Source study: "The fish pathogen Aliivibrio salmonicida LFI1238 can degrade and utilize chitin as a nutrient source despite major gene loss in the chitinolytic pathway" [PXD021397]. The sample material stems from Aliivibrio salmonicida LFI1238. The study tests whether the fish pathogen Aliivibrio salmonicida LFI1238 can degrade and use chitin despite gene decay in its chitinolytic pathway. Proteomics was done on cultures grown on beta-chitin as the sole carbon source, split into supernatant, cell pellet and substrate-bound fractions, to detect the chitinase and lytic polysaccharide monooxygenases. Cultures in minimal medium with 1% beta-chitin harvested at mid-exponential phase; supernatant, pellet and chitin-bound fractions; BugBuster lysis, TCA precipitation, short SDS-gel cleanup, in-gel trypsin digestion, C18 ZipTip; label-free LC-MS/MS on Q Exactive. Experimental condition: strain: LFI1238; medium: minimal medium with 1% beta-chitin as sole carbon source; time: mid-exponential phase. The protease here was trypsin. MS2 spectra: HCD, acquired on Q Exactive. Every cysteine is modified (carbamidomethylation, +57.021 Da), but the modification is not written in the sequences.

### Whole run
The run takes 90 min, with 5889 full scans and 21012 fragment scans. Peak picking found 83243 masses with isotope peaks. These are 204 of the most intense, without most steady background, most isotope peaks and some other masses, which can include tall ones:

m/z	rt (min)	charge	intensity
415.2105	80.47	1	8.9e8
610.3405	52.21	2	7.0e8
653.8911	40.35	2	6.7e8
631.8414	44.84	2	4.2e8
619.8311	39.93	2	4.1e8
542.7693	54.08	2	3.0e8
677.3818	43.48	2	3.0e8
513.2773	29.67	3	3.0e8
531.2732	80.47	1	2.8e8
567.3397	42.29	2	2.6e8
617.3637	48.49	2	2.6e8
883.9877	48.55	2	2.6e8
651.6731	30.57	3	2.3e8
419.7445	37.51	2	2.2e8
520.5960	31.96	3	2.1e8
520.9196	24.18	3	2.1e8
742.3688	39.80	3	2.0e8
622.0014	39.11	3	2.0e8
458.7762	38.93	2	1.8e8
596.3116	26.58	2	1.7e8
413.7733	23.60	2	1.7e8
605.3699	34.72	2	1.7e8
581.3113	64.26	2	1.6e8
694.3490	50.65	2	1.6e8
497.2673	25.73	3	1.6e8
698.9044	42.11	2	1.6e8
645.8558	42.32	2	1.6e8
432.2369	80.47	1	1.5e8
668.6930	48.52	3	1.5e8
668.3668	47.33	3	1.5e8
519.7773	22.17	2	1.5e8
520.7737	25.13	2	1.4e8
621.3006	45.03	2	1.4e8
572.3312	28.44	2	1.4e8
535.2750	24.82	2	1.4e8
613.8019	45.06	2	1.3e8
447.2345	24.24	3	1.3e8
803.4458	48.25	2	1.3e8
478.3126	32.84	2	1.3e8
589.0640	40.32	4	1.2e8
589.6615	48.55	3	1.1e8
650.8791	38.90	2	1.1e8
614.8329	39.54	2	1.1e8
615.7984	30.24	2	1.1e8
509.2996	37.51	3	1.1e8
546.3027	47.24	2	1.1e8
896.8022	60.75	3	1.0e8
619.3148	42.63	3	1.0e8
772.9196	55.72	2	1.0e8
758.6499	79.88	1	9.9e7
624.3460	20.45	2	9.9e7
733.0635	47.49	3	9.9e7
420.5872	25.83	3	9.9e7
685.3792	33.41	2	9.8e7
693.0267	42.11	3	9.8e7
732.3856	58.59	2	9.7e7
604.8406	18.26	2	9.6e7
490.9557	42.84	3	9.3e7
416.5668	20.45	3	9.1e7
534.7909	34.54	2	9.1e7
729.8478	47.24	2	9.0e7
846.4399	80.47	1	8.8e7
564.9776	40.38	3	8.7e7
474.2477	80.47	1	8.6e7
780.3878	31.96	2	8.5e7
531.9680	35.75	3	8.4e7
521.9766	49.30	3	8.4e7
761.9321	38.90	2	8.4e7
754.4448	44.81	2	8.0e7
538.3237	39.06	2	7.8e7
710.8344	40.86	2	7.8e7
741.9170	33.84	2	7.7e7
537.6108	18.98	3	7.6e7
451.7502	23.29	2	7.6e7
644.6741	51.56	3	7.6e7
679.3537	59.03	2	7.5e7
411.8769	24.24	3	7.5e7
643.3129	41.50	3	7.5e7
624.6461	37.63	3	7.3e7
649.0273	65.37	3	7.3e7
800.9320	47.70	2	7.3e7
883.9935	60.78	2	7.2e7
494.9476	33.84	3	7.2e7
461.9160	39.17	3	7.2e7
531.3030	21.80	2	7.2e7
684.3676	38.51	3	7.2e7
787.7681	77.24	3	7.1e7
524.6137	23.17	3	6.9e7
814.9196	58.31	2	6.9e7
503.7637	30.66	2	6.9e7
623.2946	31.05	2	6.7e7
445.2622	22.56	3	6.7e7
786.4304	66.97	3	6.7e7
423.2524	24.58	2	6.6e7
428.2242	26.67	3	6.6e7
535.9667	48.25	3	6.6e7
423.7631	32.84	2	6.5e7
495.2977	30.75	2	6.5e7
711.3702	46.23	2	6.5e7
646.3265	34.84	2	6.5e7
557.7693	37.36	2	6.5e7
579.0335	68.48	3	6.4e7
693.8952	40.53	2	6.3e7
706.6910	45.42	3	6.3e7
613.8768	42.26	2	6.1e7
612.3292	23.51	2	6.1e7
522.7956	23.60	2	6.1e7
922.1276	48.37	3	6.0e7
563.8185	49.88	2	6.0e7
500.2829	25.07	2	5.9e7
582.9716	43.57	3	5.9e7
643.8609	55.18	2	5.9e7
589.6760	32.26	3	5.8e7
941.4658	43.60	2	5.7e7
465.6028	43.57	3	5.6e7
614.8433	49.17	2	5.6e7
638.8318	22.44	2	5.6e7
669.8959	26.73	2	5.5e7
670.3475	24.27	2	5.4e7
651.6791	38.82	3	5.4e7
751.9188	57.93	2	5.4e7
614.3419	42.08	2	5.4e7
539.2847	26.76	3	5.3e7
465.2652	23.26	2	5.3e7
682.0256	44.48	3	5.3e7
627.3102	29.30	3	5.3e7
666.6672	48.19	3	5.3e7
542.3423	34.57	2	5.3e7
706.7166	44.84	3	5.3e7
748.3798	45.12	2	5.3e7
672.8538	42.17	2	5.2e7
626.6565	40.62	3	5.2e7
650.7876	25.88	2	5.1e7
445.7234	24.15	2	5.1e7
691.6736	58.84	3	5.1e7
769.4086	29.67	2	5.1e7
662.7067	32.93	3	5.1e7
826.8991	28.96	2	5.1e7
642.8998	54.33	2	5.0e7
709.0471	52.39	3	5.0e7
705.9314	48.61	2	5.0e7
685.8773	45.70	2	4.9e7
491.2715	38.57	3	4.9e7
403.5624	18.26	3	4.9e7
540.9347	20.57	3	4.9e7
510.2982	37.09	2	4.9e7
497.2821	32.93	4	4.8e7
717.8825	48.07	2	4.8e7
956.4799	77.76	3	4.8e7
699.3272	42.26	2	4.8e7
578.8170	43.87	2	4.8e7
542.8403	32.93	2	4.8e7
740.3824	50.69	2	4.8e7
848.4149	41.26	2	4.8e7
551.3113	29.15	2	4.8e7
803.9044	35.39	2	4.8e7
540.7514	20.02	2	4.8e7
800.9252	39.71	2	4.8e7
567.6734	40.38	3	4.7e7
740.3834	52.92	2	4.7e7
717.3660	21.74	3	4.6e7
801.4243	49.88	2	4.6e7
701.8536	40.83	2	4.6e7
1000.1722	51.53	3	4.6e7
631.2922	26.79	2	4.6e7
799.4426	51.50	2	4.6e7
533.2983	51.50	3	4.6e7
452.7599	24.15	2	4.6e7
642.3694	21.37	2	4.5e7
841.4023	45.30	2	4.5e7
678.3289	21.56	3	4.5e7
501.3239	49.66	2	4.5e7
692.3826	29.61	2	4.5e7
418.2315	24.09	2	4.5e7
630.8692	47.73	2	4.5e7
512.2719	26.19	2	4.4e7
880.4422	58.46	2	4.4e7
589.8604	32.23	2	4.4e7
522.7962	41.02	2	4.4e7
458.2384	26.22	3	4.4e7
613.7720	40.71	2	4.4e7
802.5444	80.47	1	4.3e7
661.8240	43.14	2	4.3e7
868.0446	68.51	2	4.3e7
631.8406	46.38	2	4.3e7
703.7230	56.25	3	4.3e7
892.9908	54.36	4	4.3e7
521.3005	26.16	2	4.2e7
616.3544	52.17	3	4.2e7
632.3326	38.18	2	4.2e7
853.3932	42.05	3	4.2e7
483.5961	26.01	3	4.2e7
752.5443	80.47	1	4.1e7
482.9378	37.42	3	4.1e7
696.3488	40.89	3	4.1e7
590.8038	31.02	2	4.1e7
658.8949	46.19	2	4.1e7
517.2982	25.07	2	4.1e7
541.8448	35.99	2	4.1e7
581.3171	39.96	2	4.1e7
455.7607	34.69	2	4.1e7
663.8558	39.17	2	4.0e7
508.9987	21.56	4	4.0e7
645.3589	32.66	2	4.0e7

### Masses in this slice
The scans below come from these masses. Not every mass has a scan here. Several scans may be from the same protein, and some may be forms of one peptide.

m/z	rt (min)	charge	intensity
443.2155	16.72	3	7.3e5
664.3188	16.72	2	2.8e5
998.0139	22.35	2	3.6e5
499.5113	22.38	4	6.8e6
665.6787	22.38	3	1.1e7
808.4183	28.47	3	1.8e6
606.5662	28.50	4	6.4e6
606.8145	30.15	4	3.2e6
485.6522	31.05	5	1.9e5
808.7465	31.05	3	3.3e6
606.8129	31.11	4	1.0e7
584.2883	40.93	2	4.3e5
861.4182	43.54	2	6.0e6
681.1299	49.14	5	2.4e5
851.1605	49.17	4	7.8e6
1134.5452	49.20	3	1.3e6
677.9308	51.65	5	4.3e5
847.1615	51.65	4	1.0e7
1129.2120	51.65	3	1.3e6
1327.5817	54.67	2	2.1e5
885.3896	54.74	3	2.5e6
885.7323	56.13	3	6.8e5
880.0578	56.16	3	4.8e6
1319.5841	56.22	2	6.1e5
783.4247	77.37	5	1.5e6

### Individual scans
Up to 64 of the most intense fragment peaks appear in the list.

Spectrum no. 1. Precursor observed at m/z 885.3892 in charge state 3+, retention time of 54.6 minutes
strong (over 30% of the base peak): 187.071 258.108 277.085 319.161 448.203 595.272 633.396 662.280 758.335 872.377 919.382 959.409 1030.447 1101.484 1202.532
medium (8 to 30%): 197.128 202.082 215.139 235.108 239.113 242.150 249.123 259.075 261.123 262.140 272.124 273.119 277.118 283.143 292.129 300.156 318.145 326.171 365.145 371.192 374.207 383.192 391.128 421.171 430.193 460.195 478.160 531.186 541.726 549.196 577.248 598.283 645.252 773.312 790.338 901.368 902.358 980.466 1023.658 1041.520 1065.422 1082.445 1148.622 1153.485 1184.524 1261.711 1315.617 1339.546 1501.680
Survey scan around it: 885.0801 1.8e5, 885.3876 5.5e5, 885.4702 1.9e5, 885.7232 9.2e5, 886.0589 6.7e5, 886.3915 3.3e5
First choice: M(+15.99)ENSALQEYAGEITAASNYFEGDK, 99%
Source protein: Extracellular protein (VSAL_II0252, B6EQM9)
Fragment annotation: 262.140 y2+ | 319.161 y3+ | 448.203 y4+ | 595.272 y5+ | 758.335 y6+ | 872.377 y7+ | 959.409 y8+ | 1030.447 y9+ | 1101.484 y10+ | 1202.532 y11+ | 1315.617 y12+ | 1501.680 y14+ | 277.085 b2+ | 391.128 b3+ | 478.160 b4+ | 549.196 b5+ | 662.280 b6+ | 790.338 b7+ | 919.382 b8+ | 1082.445 b9+ | 1153.485 b10+ | 1339.546 b12+ | 430.193 y4-H2O+ | 1184.524 y11-H2O+ | 259.075 b2-H2O+ | 531.186 b5-H2O+ | 598.283 b6-CH4SO+ | 645.252 b6-NH3+ | 773.312 b7-NH3+ | 901.368 b8-H2O+ | 902.358 b8-NH3+ | 1065.422 b9-NH3+ | 187.071 GE internal | 197.128 IT-H2O internal | 202.082 NS internal | 215.139 IT internal | 235.108 YA internal | 242.150 LQ internal | 249.123 FE-CO internal | 258.108 QE internal | 273.119 NSA internal | 277.118 FE internal | 292.129 YAG internal | 300.156 GEI internal | 365.145 SNY internal | 371.192 LQE internal | 421.171 QEY internal

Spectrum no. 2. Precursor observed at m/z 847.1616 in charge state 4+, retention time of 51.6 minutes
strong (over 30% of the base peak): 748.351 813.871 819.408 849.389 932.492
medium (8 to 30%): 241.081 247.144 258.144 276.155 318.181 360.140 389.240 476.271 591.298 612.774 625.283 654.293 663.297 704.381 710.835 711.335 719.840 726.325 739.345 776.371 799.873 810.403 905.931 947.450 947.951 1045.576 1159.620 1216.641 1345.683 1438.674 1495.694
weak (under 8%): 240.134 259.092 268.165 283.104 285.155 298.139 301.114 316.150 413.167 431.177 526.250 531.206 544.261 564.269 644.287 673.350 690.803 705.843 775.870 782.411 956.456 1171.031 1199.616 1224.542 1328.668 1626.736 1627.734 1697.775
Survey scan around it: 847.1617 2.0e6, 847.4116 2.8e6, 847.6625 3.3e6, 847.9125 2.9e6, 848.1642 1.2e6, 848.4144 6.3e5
First choice: FVAAFHHPSDDTIGMAITEEGNILDIDSLEK, 99%
Source protein: Extracellular protein (VSAL_II0252, B6EQM9)
Fragment annotation: 276.155 y2+ | 389.240 y3+ | 476.271 y4+ | 591.298 y5+ | 704.381 y6+ | 819.408 y7+ | 932.492 y8+ | 1045.576 y9+ | 1159.620 y10+ | 1216.641 y11+ | 1345.683 y12+ | 247.144 b2+ | 318.181 b3+ | 673.350 b6+ | 810.403 b7+ | 1224.542 b11+ | 612.774 b11++ | 663.297 b12++ | 1438.674 b13+ | 719.840 b13++ | 1495.694 b14+ | 748.351 b14++ | 1626.736 b15+ | 813.871 b15++ | 1697.775 b16+ | 849.389 b16++ | 905.931 b17++ | 956.456 b18++ | 1171.031 b22++ | 258.144 y2-H2O+ | 1199.616 y11-NH3+ | 1328.668 y12-NH3+ | 654.293 b12-H2O++ | 710.835 b13-H2O++ | 739.345 b14-H2O++ | 947.450 b18-H2O++ | 782.411 a7+ | 241.081 EE-H2O internal | 259.092 EE internal | 283.104 EGN-H2O internal | 285.155 GNI internal | 298.139 IDS-H2O internal | 301.114 EGN internal | 316.150 IDS internal | 360.140 TEE internal | 431.177 DIDS internal | 711.335 b13-H2O++ isotope | 947.951 b18-H2O++ isotope | 1627.734 b15+ isotope

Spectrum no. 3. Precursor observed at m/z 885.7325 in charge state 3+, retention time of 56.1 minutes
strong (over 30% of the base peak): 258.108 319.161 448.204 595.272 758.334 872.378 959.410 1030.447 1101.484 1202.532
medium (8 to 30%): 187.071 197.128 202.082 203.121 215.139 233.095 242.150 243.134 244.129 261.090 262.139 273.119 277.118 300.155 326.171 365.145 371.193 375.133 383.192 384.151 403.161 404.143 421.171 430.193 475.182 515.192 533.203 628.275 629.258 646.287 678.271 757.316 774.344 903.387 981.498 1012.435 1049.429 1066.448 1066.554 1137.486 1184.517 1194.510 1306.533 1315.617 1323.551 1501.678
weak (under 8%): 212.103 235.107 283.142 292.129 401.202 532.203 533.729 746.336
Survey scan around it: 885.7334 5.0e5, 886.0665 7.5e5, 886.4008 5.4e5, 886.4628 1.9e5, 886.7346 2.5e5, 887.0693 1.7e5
First choice: M(+15.99)ENSALQEYAGEITAASNYFEGDK isolated at M+1, 85%
Source protein: Extracellular protein (VSAL_II0252, B6EQM9)
Fragment annotation: 262.139 y2+ | 319.161 y3+ | 448.204 y4+ | 595.272 y5+ | 758.334 y6+ | 872.378 y7+ | 959.410 y8+ | 1030.447 y9+ | 1101.484 y10+ | 1202.532 y11+ | 1315.617 y12+ | 1501.678 y14+ | 244.129 y2-H2O+ | 430.193 y4-H2O+ | 1012.435 y9-H2O+ | 1184.517 y11-H2O+ | 187.071 GE internal | 197.128 IT-H2O internal | 202.082 NS internal | 215.139 IT internal | 235.107 YA internal | 242.150 LQ internal | 243.134 EI internal | 258.108 QE internal | 273.119 NSA internal | 277.118 FE internal | 292.129 YAG internal | 300.155 GEI internal | 365.145 SNY internal | 371.193 LQE internal | 401.202 GEIT internal | 403.161 QEY-H2O internal | 421.171 QEY internal

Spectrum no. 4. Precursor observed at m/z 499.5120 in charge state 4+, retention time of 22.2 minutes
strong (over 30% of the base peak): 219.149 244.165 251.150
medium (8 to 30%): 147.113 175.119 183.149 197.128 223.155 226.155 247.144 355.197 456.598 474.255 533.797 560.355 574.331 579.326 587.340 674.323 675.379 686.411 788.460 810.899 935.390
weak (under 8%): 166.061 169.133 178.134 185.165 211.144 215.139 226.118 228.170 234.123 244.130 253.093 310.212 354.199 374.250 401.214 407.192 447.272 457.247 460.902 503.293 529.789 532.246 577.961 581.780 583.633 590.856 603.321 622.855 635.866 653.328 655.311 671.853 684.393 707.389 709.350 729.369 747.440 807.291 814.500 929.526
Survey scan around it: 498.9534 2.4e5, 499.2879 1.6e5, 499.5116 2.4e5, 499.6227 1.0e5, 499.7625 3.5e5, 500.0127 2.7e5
First choice: FVKYDFEHDKVLTEPK, 99%
Source protein: Extracellular protein (VSAL_II0252, B6EQM9)
Fragment annotation: 147.113 y1+ | 244.165 y2+ | 474.255 y4+ | 587.340 y5+ | 686.411 y6+ | 814.500 y7+ | 929.526 y8+ | 533.797 y9++ | 671.853 y11++ | 729.369 y12++ | 810.899 y13++ | 583.633 y14+++ | 247.144 b2+ | 653.328 b5+ | 655.311 b10++ | 226.155 y2-H2O+ | 355.197 y3-H2O+ | 219.149 a2+ | 197.128 LT-H2O internal | 215.139 LT internal | 228.170 VK internal | 244.130 DK internal | 253.093 HD internal | 407.192 KYD internal
Probable co-eluting peptide: HLPVLM(+15.99)ITAEAKR (3+), giving 175.119 y1+ | 251.150 b2+ | 374.250 y3+ | 447.272 b4+ | 503.293 y4+ | 560.355 b5+ | 574.331 y5+ | 675.379 y6+ | 707.389 b6+ | 788.460 y7+

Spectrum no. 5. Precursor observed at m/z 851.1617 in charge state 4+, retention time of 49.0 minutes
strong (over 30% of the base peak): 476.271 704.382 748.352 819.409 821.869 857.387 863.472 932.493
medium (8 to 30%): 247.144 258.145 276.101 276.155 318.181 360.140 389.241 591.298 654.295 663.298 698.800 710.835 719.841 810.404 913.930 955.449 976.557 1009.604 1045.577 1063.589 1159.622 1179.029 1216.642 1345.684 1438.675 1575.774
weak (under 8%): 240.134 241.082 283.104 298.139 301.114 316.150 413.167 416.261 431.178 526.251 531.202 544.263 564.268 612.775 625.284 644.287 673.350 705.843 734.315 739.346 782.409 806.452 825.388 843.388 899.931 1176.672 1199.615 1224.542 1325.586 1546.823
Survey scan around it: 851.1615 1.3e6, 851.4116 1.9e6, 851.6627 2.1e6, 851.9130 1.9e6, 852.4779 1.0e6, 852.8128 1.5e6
Against scan 2, the neutral mass is about 16.00 Da heavier. Shared peaks include scan 2's y5+, y6+, y7+, y8+, y9+, y10+, y11+ and y12+. Moved by the same mass, divided by the ion's charge: that scan's b15++ to 821.869, b16++ to 857.387, b17++ to 913.930, b22++ to 1179.029.
First choice: FVAAFHHPSDDTIGM(+15.99)AITEEGNILDIDSLEK, 99%
Source protein: Extracellular protein (VSAL_II0252, B6EQM9)
Fragment annotation: 276.155 y2+ | 389.241 y3+ | 476.271 y4+ | 591.298 y5+ | 704.382 y6+ | 819.409 y7+ | 932.493 y8+ | 1045.577 y9+ | 1159.622 y10+ | 1216.642 y11+ | 1345.684 y12+ | 1575.774 y14+ | 247.144 b2+ | 318.181 b3+ | 673.350 b6+ | 810.404 b7+ | 1224.542 b11+ | 612.775 b11++ | 1325.586 b12+ | 663.298 b12++ | 1438.675 b13+ | 719.841 b13++ | 748.352 b14++ | 821.869 b15++ | 857.387 b16++ | 913.930 b17++ | 1179.029 b22++ | 258.145 y2-H2O+ | 1199.615 y11-NH3+ | 654.295 b12-H2O++ | 710.835 b13-H2O++ | 739.346 b14-H2O++ | 955.449 b18-H2O++ | 782.409 a7+ | 276.101 GM(+15.99)A internal | 283.104 EGN-H2O internal | 298.139 IDS-H2O internal | 301.114 EGN internal | 316.150 IDS internal | 360.140 TEE internal | 431.178 DIDS internal

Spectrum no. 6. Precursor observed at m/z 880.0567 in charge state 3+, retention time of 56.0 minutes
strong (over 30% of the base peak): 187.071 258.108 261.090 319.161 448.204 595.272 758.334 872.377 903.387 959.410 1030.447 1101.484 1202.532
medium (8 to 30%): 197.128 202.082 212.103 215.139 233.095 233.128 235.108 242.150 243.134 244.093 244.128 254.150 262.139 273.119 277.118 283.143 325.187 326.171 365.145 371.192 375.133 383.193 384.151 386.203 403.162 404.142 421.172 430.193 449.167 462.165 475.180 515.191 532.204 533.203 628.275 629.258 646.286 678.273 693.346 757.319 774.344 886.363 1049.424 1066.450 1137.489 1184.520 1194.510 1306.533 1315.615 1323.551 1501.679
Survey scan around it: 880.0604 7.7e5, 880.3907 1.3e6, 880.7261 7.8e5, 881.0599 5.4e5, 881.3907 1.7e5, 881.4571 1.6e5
Relative to scan 1, the neutral mass is about 16.00 Da lighter. The peaks in common include that scan's y6+, y7+, y8+, y9+, y10+, y11+, y12+ and y14+. Shifted by that mass: that scan's b2+ to 261.090, b3+ to 375.133, b4+ to 462.165, b5+ to 533.203, b6+ to 646.286.
First choice: MENSALQEYAGEITAASNYFEGDK, 99%
Source protein: Extracellular protein (VSAL_II0252, B6EQM9)
Fragment annotation: 262.139 y2+ | 319.161 y3+ | 448.204 y4+ | 595.272 y5+ | 758.334 y6+ | 872.377 y7+ | 959.410 y8+ | 1030.447 y9+ | 1101.484 y10+ | 1202.532 y11+ | 1315.615 y12+ | 1501.679 y14+ | 261.090 b2+ | 375.133 b3+ | 462.165 b4+ | 533.203 b5+ | 646.286 b6+ | 774.344 b7+ | 903.387 b8+ | 1066.450 b9+ | 1137.489 b10+ | 1194.510 b11+ | 1323.551 b12+ | 244.128 y2-H2O+ | 430.193 y4-H2O+ | 1184.520 y11-H2O+ | 515.191 b5-H2O+ | 628.275 b6-H2O+ | 629.258 b6-NH3+ | 757.319 b7-NH3+ | 886.363 b8-NH3+ | 1049.424 b9-NH3+ | 1306.533 b12-NH3+ | 233.095 a2+ | 187.071 GE internal | 197.128 IT-H2O internal | 202.082 NS internal | 215.139 IT internal | 235.108 YA internal | 242.150 LQ internal | 243.134 EI internal | 244.093 EN internal | 258.108 QE internal | 273.119 NSA internal | 277.118 FE internal | 365.145 SNY internal | 371.192 LQE internal | 386.203 NSAL internal | 403.162 QEY-H2O internal | 421.172 QEY internal | 449.167 FEGD internal

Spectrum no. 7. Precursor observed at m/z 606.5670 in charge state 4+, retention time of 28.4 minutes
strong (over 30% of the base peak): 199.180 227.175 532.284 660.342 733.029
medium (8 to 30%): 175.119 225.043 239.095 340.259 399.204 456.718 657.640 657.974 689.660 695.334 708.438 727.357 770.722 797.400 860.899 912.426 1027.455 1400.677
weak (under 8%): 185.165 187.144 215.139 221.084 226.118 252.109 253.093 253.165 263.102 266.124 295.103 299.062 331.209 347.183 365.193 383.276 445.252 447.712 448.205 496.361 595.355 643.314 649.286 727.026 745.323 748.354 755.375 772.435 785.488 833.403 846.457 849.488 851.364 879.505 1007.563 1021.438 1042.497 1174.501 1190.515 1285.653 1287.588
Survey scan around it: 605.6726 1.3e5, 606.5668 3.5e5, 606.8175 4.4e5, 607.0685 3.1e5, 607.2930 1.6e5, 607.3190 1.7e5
First choice: ILILLRPDGNQYDDHQSNGVR, 99%
Source protein: Extracellular protein (VSAL_II0252, B6EQM9)
Fragment annotation: 175.119 y1+ | 331.209 y3+ | 445.252 y4+ | 532.284 y5+ | 660.342 y6+ | 797.400 y7+ | 399.204 y7++ | 912.426 y8+ | 456.718 y8++ | 1027.455 y9+ | 1190.515 y10+ | 745.323 y13++ | 851.364 y15++ | 657.640 y17+++ | 1042.497 y18++ | 695.334 y18+++ | 733.029 y19+++ | 770.722 y20+++ | 227.175 b2+ | 340.259 b3+ | 643.314 y6-NH3+ | 447.712 y8-H2O++ | 448.205 y8-NH3++ | 199.180 a2+ | 253.093 DH internal | 266.124 HQ internal | 383.276 LLR internal | 496.361 ILLR internal | 657.974 y17+++ isotope

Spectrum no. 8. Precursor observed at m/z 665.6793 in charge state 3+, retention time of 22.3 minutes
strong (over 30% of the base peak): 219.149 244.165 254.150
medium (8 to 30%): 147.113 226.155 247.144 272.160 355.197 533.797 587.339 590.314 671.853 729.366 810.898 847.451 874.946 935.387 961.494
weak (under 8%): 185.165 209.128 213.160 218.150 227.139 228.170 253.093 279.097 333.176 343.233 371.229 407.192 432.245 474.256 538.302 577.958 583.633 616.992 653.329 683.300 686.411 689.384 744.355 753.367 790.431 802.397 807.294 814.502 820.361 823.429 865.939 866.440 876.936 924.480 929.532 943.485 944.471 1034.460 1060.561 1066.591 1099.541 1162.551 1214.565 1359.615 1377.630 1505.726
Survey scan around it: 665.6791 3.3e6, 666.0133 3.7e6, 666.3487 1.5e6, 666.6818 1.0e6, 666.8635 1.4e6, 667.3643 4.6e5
Same neutral mass as scan 4, in a different charge state and at about the same time. Shared peaks include scan 4's y6+, y7+, y8+, y9++, y11++, y12++, y13++ and y14+++.
First choice: FVKYDFEHDKVLTEPK, 99%
Source protein: Extracellular protein (VSAL_II0252, B6EQM9)
Fragment annotation: 147.113 y1+ | 244.165 y2+ | 474.256 y4+ | 587.339 y5+ | 686.411 y6+ | 814.502 y7+ | 929.532 y8+ | 1066.591 y9+ | 533.797 y9++ | 671.853 y11++ | 729.366 y12++ | 810.898 y13++ | 874.946 y14++ | 583.633 y14+++ | 924.480 y15++ | 247.144 b2+ | 538.302 b4+ | 653.329 b5+ | 226.155 y2-H2O+ | 227.139 y2-NH3+ | 355.197 y3-H2O+ | 865.939 y14-H2O++ | 866.440 y14-NH3++ | 219.149 a2+ | 185.165 VL-CO internal | 213.160 VL internal | 228.170 VK internal | 253.093 HD internal | 279.097 YD internal | 407.192 KYD internal
Probable co-eluting peptide: GTLVNGTVSAVDAK (2+), giving 218.150 y2+ | 272.160 b3+ | 333.176 y3+ | 371.229 b4+ | 432.245 y4+ | 590.314 y6+ | 689.384 y7+ | 790.431 y8+ | 847.451 y9+ | 961.494 y10+ | 1060.561 y11+

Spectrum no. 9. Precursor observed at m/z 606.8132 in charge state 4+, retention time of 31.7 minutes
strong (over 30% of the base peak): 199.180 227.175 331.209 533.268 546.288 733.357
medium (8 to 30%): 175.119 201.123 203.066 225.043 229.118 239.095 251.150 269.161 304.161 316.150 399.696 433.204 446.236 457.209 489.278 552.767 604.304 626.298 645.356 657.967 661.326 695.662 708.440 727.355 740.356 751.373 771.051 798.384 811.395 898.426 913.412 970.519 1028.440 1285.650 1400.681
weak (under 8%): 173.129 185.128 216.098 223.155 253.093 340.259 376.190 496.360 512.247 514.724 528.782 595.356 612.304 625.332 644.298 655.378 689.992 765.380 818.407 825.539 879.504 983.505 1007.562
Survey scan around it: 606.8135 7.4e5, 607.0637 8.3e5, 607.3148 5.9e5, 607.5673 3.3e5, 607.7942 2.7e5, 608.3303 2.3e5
Compared with scan 7, the neutral mass is about 0.98 Da heavier. The peaks in common include scan 7's b2+, b3+, y1+ and y3+. Moved by the same mass, divided by the ion's charge: that scan's y4+ to 446.236, y5+ to 533.268, y6+ to 661.326, y7+ to 798.384, y7++ to 399.696.
First choice: ILILLRPDGNQYDDHQSN(+0.98)GVR, 99%
Source protein: Extracellular protein (VSAL_II0252, B6EQM9)
Fragment annotation: 175.119 y1+ | 331.209 y3+ | 446.236 y4+ | 533.268 y5+ | 661.326 y6+ | 798.384 y7+ | 399.696 y7++ | 913.412 y8+ | 457.209 y8++ | 1028.440 y9+ | 514.724 y9++ | 657.967 y17+++ | 695.662 y18+++ | 733.357 y19+++ | 771.051 y20+++ | 227.175 b2+ | 340.259 b3+ | 644.298 y6-NH3+ | 199.180 a2+ | 203.066 SN(+0.98) internal | 216.098 QS internal | 253.093 DH internal | 496.360 ILLR internal

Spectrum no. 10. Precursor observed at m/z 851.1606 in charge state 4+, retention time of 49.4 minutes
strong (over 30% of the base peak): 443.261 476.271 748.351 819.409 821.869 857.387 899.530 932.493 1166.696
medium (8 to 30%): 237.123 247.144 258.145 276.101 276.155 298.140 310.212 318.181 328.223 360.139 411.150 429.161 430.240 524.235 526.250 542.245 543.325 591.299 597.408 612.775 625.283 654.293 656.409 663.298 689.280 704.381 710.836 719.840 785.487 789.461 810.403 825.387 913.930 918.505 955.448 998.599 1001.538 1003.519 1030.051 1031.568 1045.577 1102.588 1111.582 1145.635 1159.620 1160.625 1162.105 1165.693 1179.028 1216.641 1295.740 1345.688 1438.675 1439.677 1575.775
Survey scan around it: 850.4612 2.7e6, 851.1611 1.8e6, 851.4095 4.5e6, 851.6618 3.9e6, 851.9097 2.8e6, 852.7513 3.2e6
The same precursor as scan 5 and at about the same time. The peaks in common include that scan's y6+, y7+, y8+, y9+, y10+, y11+, y12+ and y14+.
First choice: FVAAFHHPSDDTIGM(+15.99)AITEEGNILDIDSLEK, 99%
Source protein: Extracellular protein (VSAL_II0252, B6EQM9)
Fragment annotation: 276.155 y2+ | 476.271 y4+ | 591.299 y5+ | 704.381 y6+ | 819.409 y7+ | 932.493 y8+ | 1045.577 y9+ | 1159.620 y10+ | 1216.641 y11+ | 1345.688 y12+ | 1575.775 y14+ | 247.144 b2+ | 318.181 b3+ | 810.403 b7+ | 612.775 b11++ | 663.298 b12++ | 1438.675 b13+ | 719.840 b13++ | 748.351 b14++ | 821.869 b15++ | 857.387 b16++ | 913.930 b17++ | 1179.028 b22++ | 258.145 y2-H2O+ | 654.293 b12-H2O++ | 710.836 b13-H2O++ | 955.448 b18-H2O++ | 276.101 GM(+15.99)A internal | 360.139 TEE internal | 1160.625 y10+ isotope | 1439.677 b13+ isotope

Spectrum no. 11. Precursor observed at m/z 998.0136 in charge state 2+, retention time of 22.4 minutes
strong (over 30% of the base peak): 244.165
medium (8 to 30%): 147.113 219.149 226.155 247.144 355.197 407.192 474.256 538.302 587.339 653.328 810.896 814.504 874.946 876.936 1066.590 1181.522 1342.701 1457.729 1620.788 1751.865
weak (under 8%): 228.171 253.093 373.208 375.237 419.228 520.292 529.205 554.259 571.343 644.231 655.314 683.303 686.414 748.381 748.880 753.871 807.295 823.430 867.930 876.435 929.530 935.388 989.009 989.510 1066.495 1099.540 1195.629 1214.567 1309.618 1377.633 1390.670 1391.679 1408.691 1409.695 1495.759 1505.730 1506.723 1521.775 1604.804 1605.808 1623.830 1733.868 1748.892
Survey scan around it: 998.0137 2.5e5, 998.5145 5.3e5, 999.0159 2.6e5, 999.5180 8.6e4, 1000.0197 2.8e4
Same neutral mass as scan 8, at another charge and at about the same time. Recurring here: scan 8's y4+, y5+, y6+, y7+, y8+, y9+, y13++ and y14++.
First choice: FVKYDFEHDKVLTEPK, 99%
Source protein: Extracellular protein (VSAL_II0252, B6EQM9)
Fragment annotation: 147.113 y1+ | 244.165 y2+ | 373.208 y3+ | 474.256 y4+ | 587.339 y5+ | 686.414 y6+ | 814.504 y7+ | 929.530 y8+ | 1066.590 y9+ | 1195.629 y10+ | 1342.701 y11+ | 1457.729 y12+ | 1620.788 y13+ | 810.896 y13++ | 1748.892 y14+ | 874.946 y14++ | 247.144 b2+ | 375.237 b3+ | 538.302 b4+ | 653.328 b5+ | 1066.495 b8+ | 1181.522 b9+ | 1309.618 b10+ | 655.314 b10++ | 1408.691 b11+ | 1521.775 b12+ | 1751.865 b14+ | 876.435 b14++ | 226.155 y2-H2O+ | 355.197 y3-H2O+ | 520.292 b4-H2O+ | 1390.670 b11-H2O+ | 1604.804 b13-H2O+ | 1733.868 b14-H2O+ | 867.930 b14-NH3++ | 219.149 a2+ | 989.009 precursor-H2O++ | 989.510 precursor-NH3++ | 228.171 VK internal | 253.093 HD internal | 407.192 KYD internal | 529.205 DFEH internal | 554.259 KYDF internal | 876.936 b14++ isotope | 1391.679 b11-H2O+ isotope | 1409.695 b11+ isotope | 1605.808 b13-H2O+ isotope

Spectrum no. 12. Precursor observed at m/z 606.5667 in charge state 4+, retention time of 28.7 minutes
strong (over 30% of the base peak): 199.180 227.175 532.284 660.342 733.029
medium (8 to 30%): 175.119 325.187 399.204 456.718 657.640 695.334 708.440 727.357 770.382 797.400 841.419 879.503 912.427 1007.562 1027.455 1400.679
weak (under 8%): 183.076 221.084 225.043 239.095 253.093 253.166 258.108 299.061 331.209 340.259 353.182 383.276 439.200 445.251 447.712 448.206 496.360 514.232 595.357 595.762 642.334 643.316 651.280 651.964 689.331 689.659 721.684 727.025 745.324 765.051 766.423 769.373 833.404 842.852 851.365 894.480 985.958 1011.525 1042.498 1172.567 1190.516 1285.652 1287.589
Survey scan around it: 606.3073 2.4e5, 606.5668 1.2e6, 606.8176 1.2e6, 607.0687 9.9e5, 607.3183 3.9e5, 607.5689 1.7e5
The same precursor as scan 7 and at about the same time. Recurring here: that scan's y9+, y10+, y13++, y15++, y17+++, y18++, y18+++ and y19+++.
First choice: ILILLRPDGNQYDDHQSNGVR, 99%
Source protein: Extracellular protein (VSAL_II0252, B6EQM9)
Fragment annotation: 175.119 y1+ | 331.209 y3+ | 445.251 y4+ | 532.284 y5+ | 660.342 y6+ | 797.400 y7+ | 399.204 y7++ | 912.427 y8+ | 456.718 y8++ | 1027.455 y9+ | 514.232 y9++ | 1190.516 y10+ | 595.762 y10++ | 745.324 y13++ | 851.365 y15++ | 985.958 y17++ | 657.640 y17+++ | 1042.498 y18++ | 695.334 y18+++ | 733.029 y19+++ | 227.175 b2+ | 340.259 b3+ | 642.334 y6-H2O+ | 643.316 y6-NH3+ | 447.712 y8-H2O++ | 448.206 y8-NH3++ | 651.280 y11-NH3++ | 842.852 y15-NH3++ | 199.180 a2+ | 253.093 DH internal | 383.276 LLR internal | 496.360 ILLR internal

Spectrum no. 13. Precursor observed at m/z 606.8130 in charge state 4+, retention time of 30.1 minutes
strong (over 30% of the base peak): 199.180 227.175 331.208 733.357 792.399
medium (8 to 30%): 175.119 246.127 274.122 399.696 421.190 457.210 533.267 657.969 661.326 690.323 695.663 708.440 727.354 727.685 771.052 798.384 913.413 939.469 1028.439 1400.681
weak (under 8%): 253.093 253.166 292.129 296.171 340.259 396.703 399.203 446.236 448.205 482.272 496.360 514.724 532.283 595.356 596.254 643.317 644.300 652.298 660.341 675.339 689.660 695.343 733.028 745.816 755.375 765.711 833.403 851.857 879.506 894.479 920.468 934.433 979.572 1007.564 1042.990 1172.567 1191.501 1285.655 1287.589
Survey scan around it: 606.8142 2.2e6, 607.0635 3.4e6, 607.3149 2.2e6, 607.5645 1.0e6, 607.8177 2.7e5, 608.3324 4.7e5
The same precursor as scan 9, but 2 min earlier. Recurring here: scan 9's y8+, y8++, y9+, y9++, y17+++, y18+++, y19+++ and y20+++.
First choice: ILILLRPDGNQYDDHQSN(+0.98)GVR, 99%
Source protein: Extracellular protein (VSAL_II0252, B6EQM9)
Fragment annotation: 175.119 y1+ | 331.208 y3+ | 446.236 y4+ | 533.267 y5+ | 661.326 y6+ | 798.384 y7+ | 399.696 y7++ | 913.413 y8+ | 457.210 y8++ | 1028.439 y9+ | 514.724 y9++ | 1191.501 y10+ | 596.254 y10++ | 745.816 y13++ | 851.857 y15++ | 657.969 y17+++ | 1042.990 y18++ | 695.663 y18+++ | 733.357 y19+++ | 771.052 y20+++ | 227.175 b2+ | 340.259 b3+ | 660.341 b17+++ | 643.317 y6-H2O+ | 644.300 y6-NH3+ | 448.205 y8-H2O++ | 199.180 a2+ | 253.093 DH internal | 292.129 QY internal | 482.272 LRPD internal | 496.360 ILLR internal

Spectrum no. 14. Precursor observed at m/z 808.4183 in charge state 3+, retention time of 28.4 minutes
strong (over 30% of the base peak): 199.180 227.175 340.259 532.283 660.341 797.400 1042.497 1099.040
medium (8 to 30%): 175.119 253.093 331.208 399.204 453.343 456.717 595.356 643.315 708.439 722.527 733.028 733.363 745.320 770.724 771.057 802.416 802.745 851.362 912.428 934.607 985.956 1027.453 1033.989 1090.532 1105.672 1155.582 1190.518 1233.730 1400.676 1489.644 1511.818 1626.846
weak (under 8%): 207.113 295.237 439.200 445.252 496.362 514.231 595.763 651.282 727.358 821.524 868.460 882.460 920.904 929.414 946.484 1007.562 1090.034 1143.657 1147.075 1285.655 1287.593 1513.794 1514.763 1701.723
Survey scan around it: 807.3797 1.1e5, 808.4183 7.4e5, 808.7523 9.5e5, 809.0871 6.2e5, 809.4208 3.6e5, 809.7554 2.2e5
Same neutral mass as scan 12, at another charge and at about the same time. The peaks in common include that scan's y9++, y10+, y10++, y13++, y15++, y17++, y18++ and y19+++.
First choice: ILILLRPDGNQYDDHQSNGVR, 99%
Source protein: Extracellular protein (VSAL_II0252, B6EQM9)
Fragment annotation: 175.119 y1+ | 331.208 y3+ | 445.252 y4+ | 532.283 y5+ | 660.341 y6+ | 797.400 y7+ | 399.204 y7++ | 912.428 y8+ | 456.717 y8++ | 1027.453 y9+ | 514.231 y9++ | 1190.518 y10+ | 595.763 y10++ | 1489.644 y13+ | 745.320 y13++ | 1701.723 y15+ | 851.362 y15++ | 929.414 y16++ | 985.956 y17++ | 1042.497 y18++ | 1099.040 y19++ | 733.028 y19+++ | 1155.582 y20++ | 770.724 y20+++ | 227.175 b2+ | 340.259 b3+ | 453.343 b4+ | 722.527 b6+ | 934.607 b8+ | 1105.672 b10+ | 1233.730 b11+ | 1511.818 b13+ | 1626.846 b14+ | 882.460 b15++ | 946.484 b16++ | 643.315 y6-NH3+ | 651.282 y11-NH3++ | 920.904 y16-NH3++ | 1033.989 y18-NH3++ | 1090.034 y19-H2O++ | 1090.532 y19-NH3++ | 1147.075 y20-NH3++ | 199.180 a2+ | 802.416 precursor-H2O+++ | 802.745 precursor-NH3+++ | 253.093 DH internal | 496.362 ILLR internal | 733.363 y19+++ isotope | 771.057 y20+++ isotope

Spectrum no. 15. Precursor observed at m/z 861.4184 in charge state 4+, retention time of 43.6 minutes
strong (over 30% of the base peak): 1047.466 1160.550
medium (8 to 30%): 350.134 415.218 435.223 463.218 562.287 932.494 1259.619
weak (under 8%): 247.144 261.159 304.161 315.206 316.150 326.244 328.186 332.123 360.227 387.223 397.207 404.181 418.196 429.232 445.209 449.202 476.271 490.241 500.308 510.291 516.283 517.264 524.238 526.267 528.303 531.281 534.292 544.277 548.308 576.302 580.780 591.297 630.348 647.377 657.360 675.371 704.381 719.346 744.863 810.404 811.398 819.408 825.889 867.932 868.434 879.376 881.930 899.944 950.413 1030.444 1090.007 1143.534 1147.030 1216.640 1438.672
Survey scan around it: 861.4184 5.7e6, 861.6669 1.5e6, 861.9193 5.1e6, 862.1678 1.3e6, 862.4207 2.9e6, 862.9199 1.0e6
First choice: unidentified

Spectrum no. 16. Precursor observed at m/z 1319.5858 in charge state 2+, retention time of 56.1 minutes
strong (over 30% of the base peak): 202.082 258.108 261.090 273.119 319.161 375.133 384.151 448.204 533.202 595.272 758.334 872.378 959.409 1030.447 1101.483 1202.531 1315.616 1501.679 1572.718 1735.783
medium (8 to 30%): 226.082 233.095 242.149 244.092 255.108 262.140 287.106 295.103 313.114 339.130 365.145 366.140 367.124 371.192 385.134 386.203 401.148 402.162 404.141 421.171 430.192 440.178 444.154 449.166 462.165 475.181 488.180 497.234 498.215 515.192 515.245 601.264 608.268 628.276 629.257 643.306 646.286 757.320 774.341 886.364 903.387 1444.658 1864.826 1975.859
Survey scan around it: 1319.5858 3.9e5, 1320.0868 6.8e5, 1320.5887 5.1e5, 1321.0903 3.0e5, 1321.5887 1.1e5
The same neutral mass as scan 6, in a different charge state and at about the same time. Recurring here: that scan's y6+, y7+, y8+, y9+, y10+, y11+, y12+ and y14+.
First choice: MENSALQEYAGEITAASNYFEGDK, 99%
Source protein: Extracellular protein (VSAL_II0252, B6EQM9)
Fragment annotation: 262.140 y2+ | 319.161 y3+ | 448.204 y4+ | 595.272 y5+ | 758.334 y6+ | 872.378 y7+ | 959.409 y8+ | 1030.447 y9+ | 1101.483 y10+ | 1202.531 y11+ | 1315.616 y12+ | 1444.658 y13+ | 1501.679 y14+ | 1572.718 y15+ | 1735.783 y16+ | 1864.826 y17+ | 261.090 b2+ | 375.133 b3+ | 462.165 b4+ | 533.202 b5+ | 646.286 b6+ | 774.341 b7+ | 903.387 b8+ | 430.192 y4-H2O+ | 1975.859 y18-NH3+ | 444.154 b4-H2O+ | 515.192 b5-H2O+ | 628.276 b6-H2O+ | 629.257 b6-NH3+ | 757.320 b7-NH3+ | 886.364 b8-NH3+ | 233.095 a2+ | 202.082 NS internal | 226.082 EN-H2O internal | 242.149 LQ internal | 244.092 EN internal | 255.108 NSA-H2O internal | 258.108 QE internal | 273.119 NSA internal | 365.145 SNY internal | 371.192 LQE internal | 386.203 NSAL internal | 402.162 ENSA internal | 421.171 QEY internal | 440.178 YFE internal | 449.166 FEGD internal

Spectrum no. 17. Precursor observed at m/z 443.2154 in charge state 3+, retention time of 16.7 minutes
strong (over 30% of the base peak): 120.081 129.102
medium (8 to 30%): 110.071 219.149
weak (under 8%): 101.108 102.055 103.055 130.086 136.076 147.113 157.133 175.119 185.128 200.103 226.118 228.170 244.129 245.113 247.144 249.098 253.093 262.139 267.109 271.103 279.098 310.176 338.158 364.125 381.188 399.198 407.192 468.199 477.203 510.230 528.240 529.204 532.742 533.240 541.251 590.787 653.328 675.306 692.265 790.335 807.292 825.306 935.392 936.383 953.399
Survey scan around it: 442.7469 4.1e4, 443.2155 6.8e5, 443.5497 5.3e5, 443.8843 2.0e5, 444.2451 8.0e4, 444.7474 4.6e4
Relative to scan 11, this peptide measures about 667.39 Da lighter. Recurring here: scan 11's b2+, b5+ and y1+. Shifted by that mass: scan 11's y8+ to 262.139 (y2+ here), y9+ to 399.198 (y3+ here), y10+ to 528.240 (y4+ here), y11+ to 675.306 (y5+ here), y12+ to 790.335 (y6+ here).
First choice: FVKYDFEHDK, 99%
Source protein: Extracellular protein (VSAL_II0252, B6EQM9)
Fragment annotation: 147.113 y1+ | 262.139 y2+ | 399.198 y3+ | 200.103 y3++ | 528.240 y4+ | 675.306 y5+ | 338.158 y5++ | 790.335 y6+ | 953.399 y7+ | 477.203 y7++ | 541.251 y8++ | 590.787 y9++ | 247.144 b2+ | 653.328 b5+ | 129.102 y1-H2O+ | 130.086 y1-NH3+ | 244.129 y2-H2O+ | 245.113 y2-NH3+ | 381.188 y3-H2O+ | 510.230 y4-H2O+ | 935.392 y7-H2O+ | 468.199 y7-H2O++ | 532.742 y8-NH3++ | 219.149 a2+ | 228.170 VK internal | 249.098 EH-H2O internal | 253.093 HD internal | 267.109 EH internal | 279.098 YD internal | 407.192 KYD internal | 529.204 DFEH internal | 101.108 imm K | 102.055 imm E | 110.071 imm H | 120.081 imm F | 136.076 imm Y

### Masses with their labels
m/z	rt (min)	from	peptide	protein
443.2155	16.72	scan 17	FVKYDFEHDK	Extracellular protein (B6EQM9)
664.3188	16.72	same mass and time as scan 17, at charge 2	FVKYDFEHDK	Extracellular protein (B6EQM9)
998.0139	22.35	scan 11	FVKYDFEHDKVLTEPK	Extracellular protein (B6EQM9)
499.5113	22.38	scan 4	FVKYDFEHDKVLTEPK	Extracellular protein (B6EQM9)
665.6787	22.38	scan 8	FVKYDFEHDKVLTEPK	Extracellular protein (B6EQM9)
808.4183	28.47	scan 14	ILILLRPDGNQYDDHQSNGVR	Extracellular protein (B6EQM9)
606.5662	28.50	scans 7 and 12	ILILLRPDGNQYDDHQSNGVR	Extracellular protein (B6EQM9)
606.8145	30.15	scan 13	ILILLRPDGNQYDDHQSN(+0.98)GVR	Extracellular protein (B6EQM9)
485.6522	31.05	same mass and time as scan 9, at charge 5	ILILLRPDGNQYDDHQSN(+0.98)GVR	Extracellular protein (B6EQM9)
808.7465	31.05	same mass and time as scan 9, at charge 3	ILILLRPDGNQYDDHQSN(+0.98)GVR	Extracellular protein (B6EQM9)
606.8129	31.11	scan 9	ILILLRPDGNQYDDHQSN(+0.98)GVR	Extracellular protein (B6EQM9)
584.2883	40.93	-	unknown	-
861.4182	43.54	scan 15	unknown	-
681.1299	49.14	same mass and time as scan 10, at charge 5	FVAAFHHPSDDTIGM(+15.99)AITEEGNILDIDSLEK	Extracellular protein (B6EQM9)
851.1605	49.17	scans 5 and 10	FVAAFHHPSDDTIGM(+15.99)AITEEGNILDIDSLEK	Extracellular protein (B6EQM9)
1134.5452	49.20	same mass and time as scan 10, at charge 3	FVAAFHHPSDDTIGM(+15.99)AITEEGNILDIDSLEK	Extracellular protein (B6EQM9)
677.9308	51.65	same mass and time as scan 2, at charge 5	FVAAFHHPSDDTIGMAITEEGNILDIDSLEK	Extracellular protein (B6EQM9)
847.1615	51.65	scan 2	FVAAFHHPSDDTIGMAITEEGNILDIDSLEK	Extracellular protein (B6EQM9)
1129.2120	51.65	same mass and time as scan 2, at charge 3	FVAAFHHPSDDTIGMAITEEGNILDIDSLEK	Extracellular protein (B6EQM9)
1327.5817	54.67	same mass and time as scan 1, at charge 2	M(+15.99)ENSALQEYAGEITAASNYFEGDK	Extracellular protein (B6EQM9)
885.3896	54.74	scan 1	M(+15.99)ENSALQEYAGEITAASNYFEGDK	Extracellular protein (B6EQM9)
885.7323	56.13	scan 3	M(+15.99)ENSALQEYAGEITAASNYFEGDK isolated at M+1	Extracellular protein (B6EQM9)
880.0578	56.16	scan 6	MENSALQEYAGEITAASNYFEGDK	Extracellular protein (B6EQM9)
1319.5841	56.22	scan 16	MENSALQEYAGEITAASNYFEGDK	Extracellular protein (B6EQM9)
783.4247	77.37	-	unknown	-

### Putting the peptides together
- Scans 1, 2, 3, 4, 5, 6, 7, 8, 9, 10, 11, 12, 13, 14, 16 and 17: 5 peptides of Extracellular protein (VSAL_II0252, B6EQM9). These scans cover residues 329-420 of its 434 residues.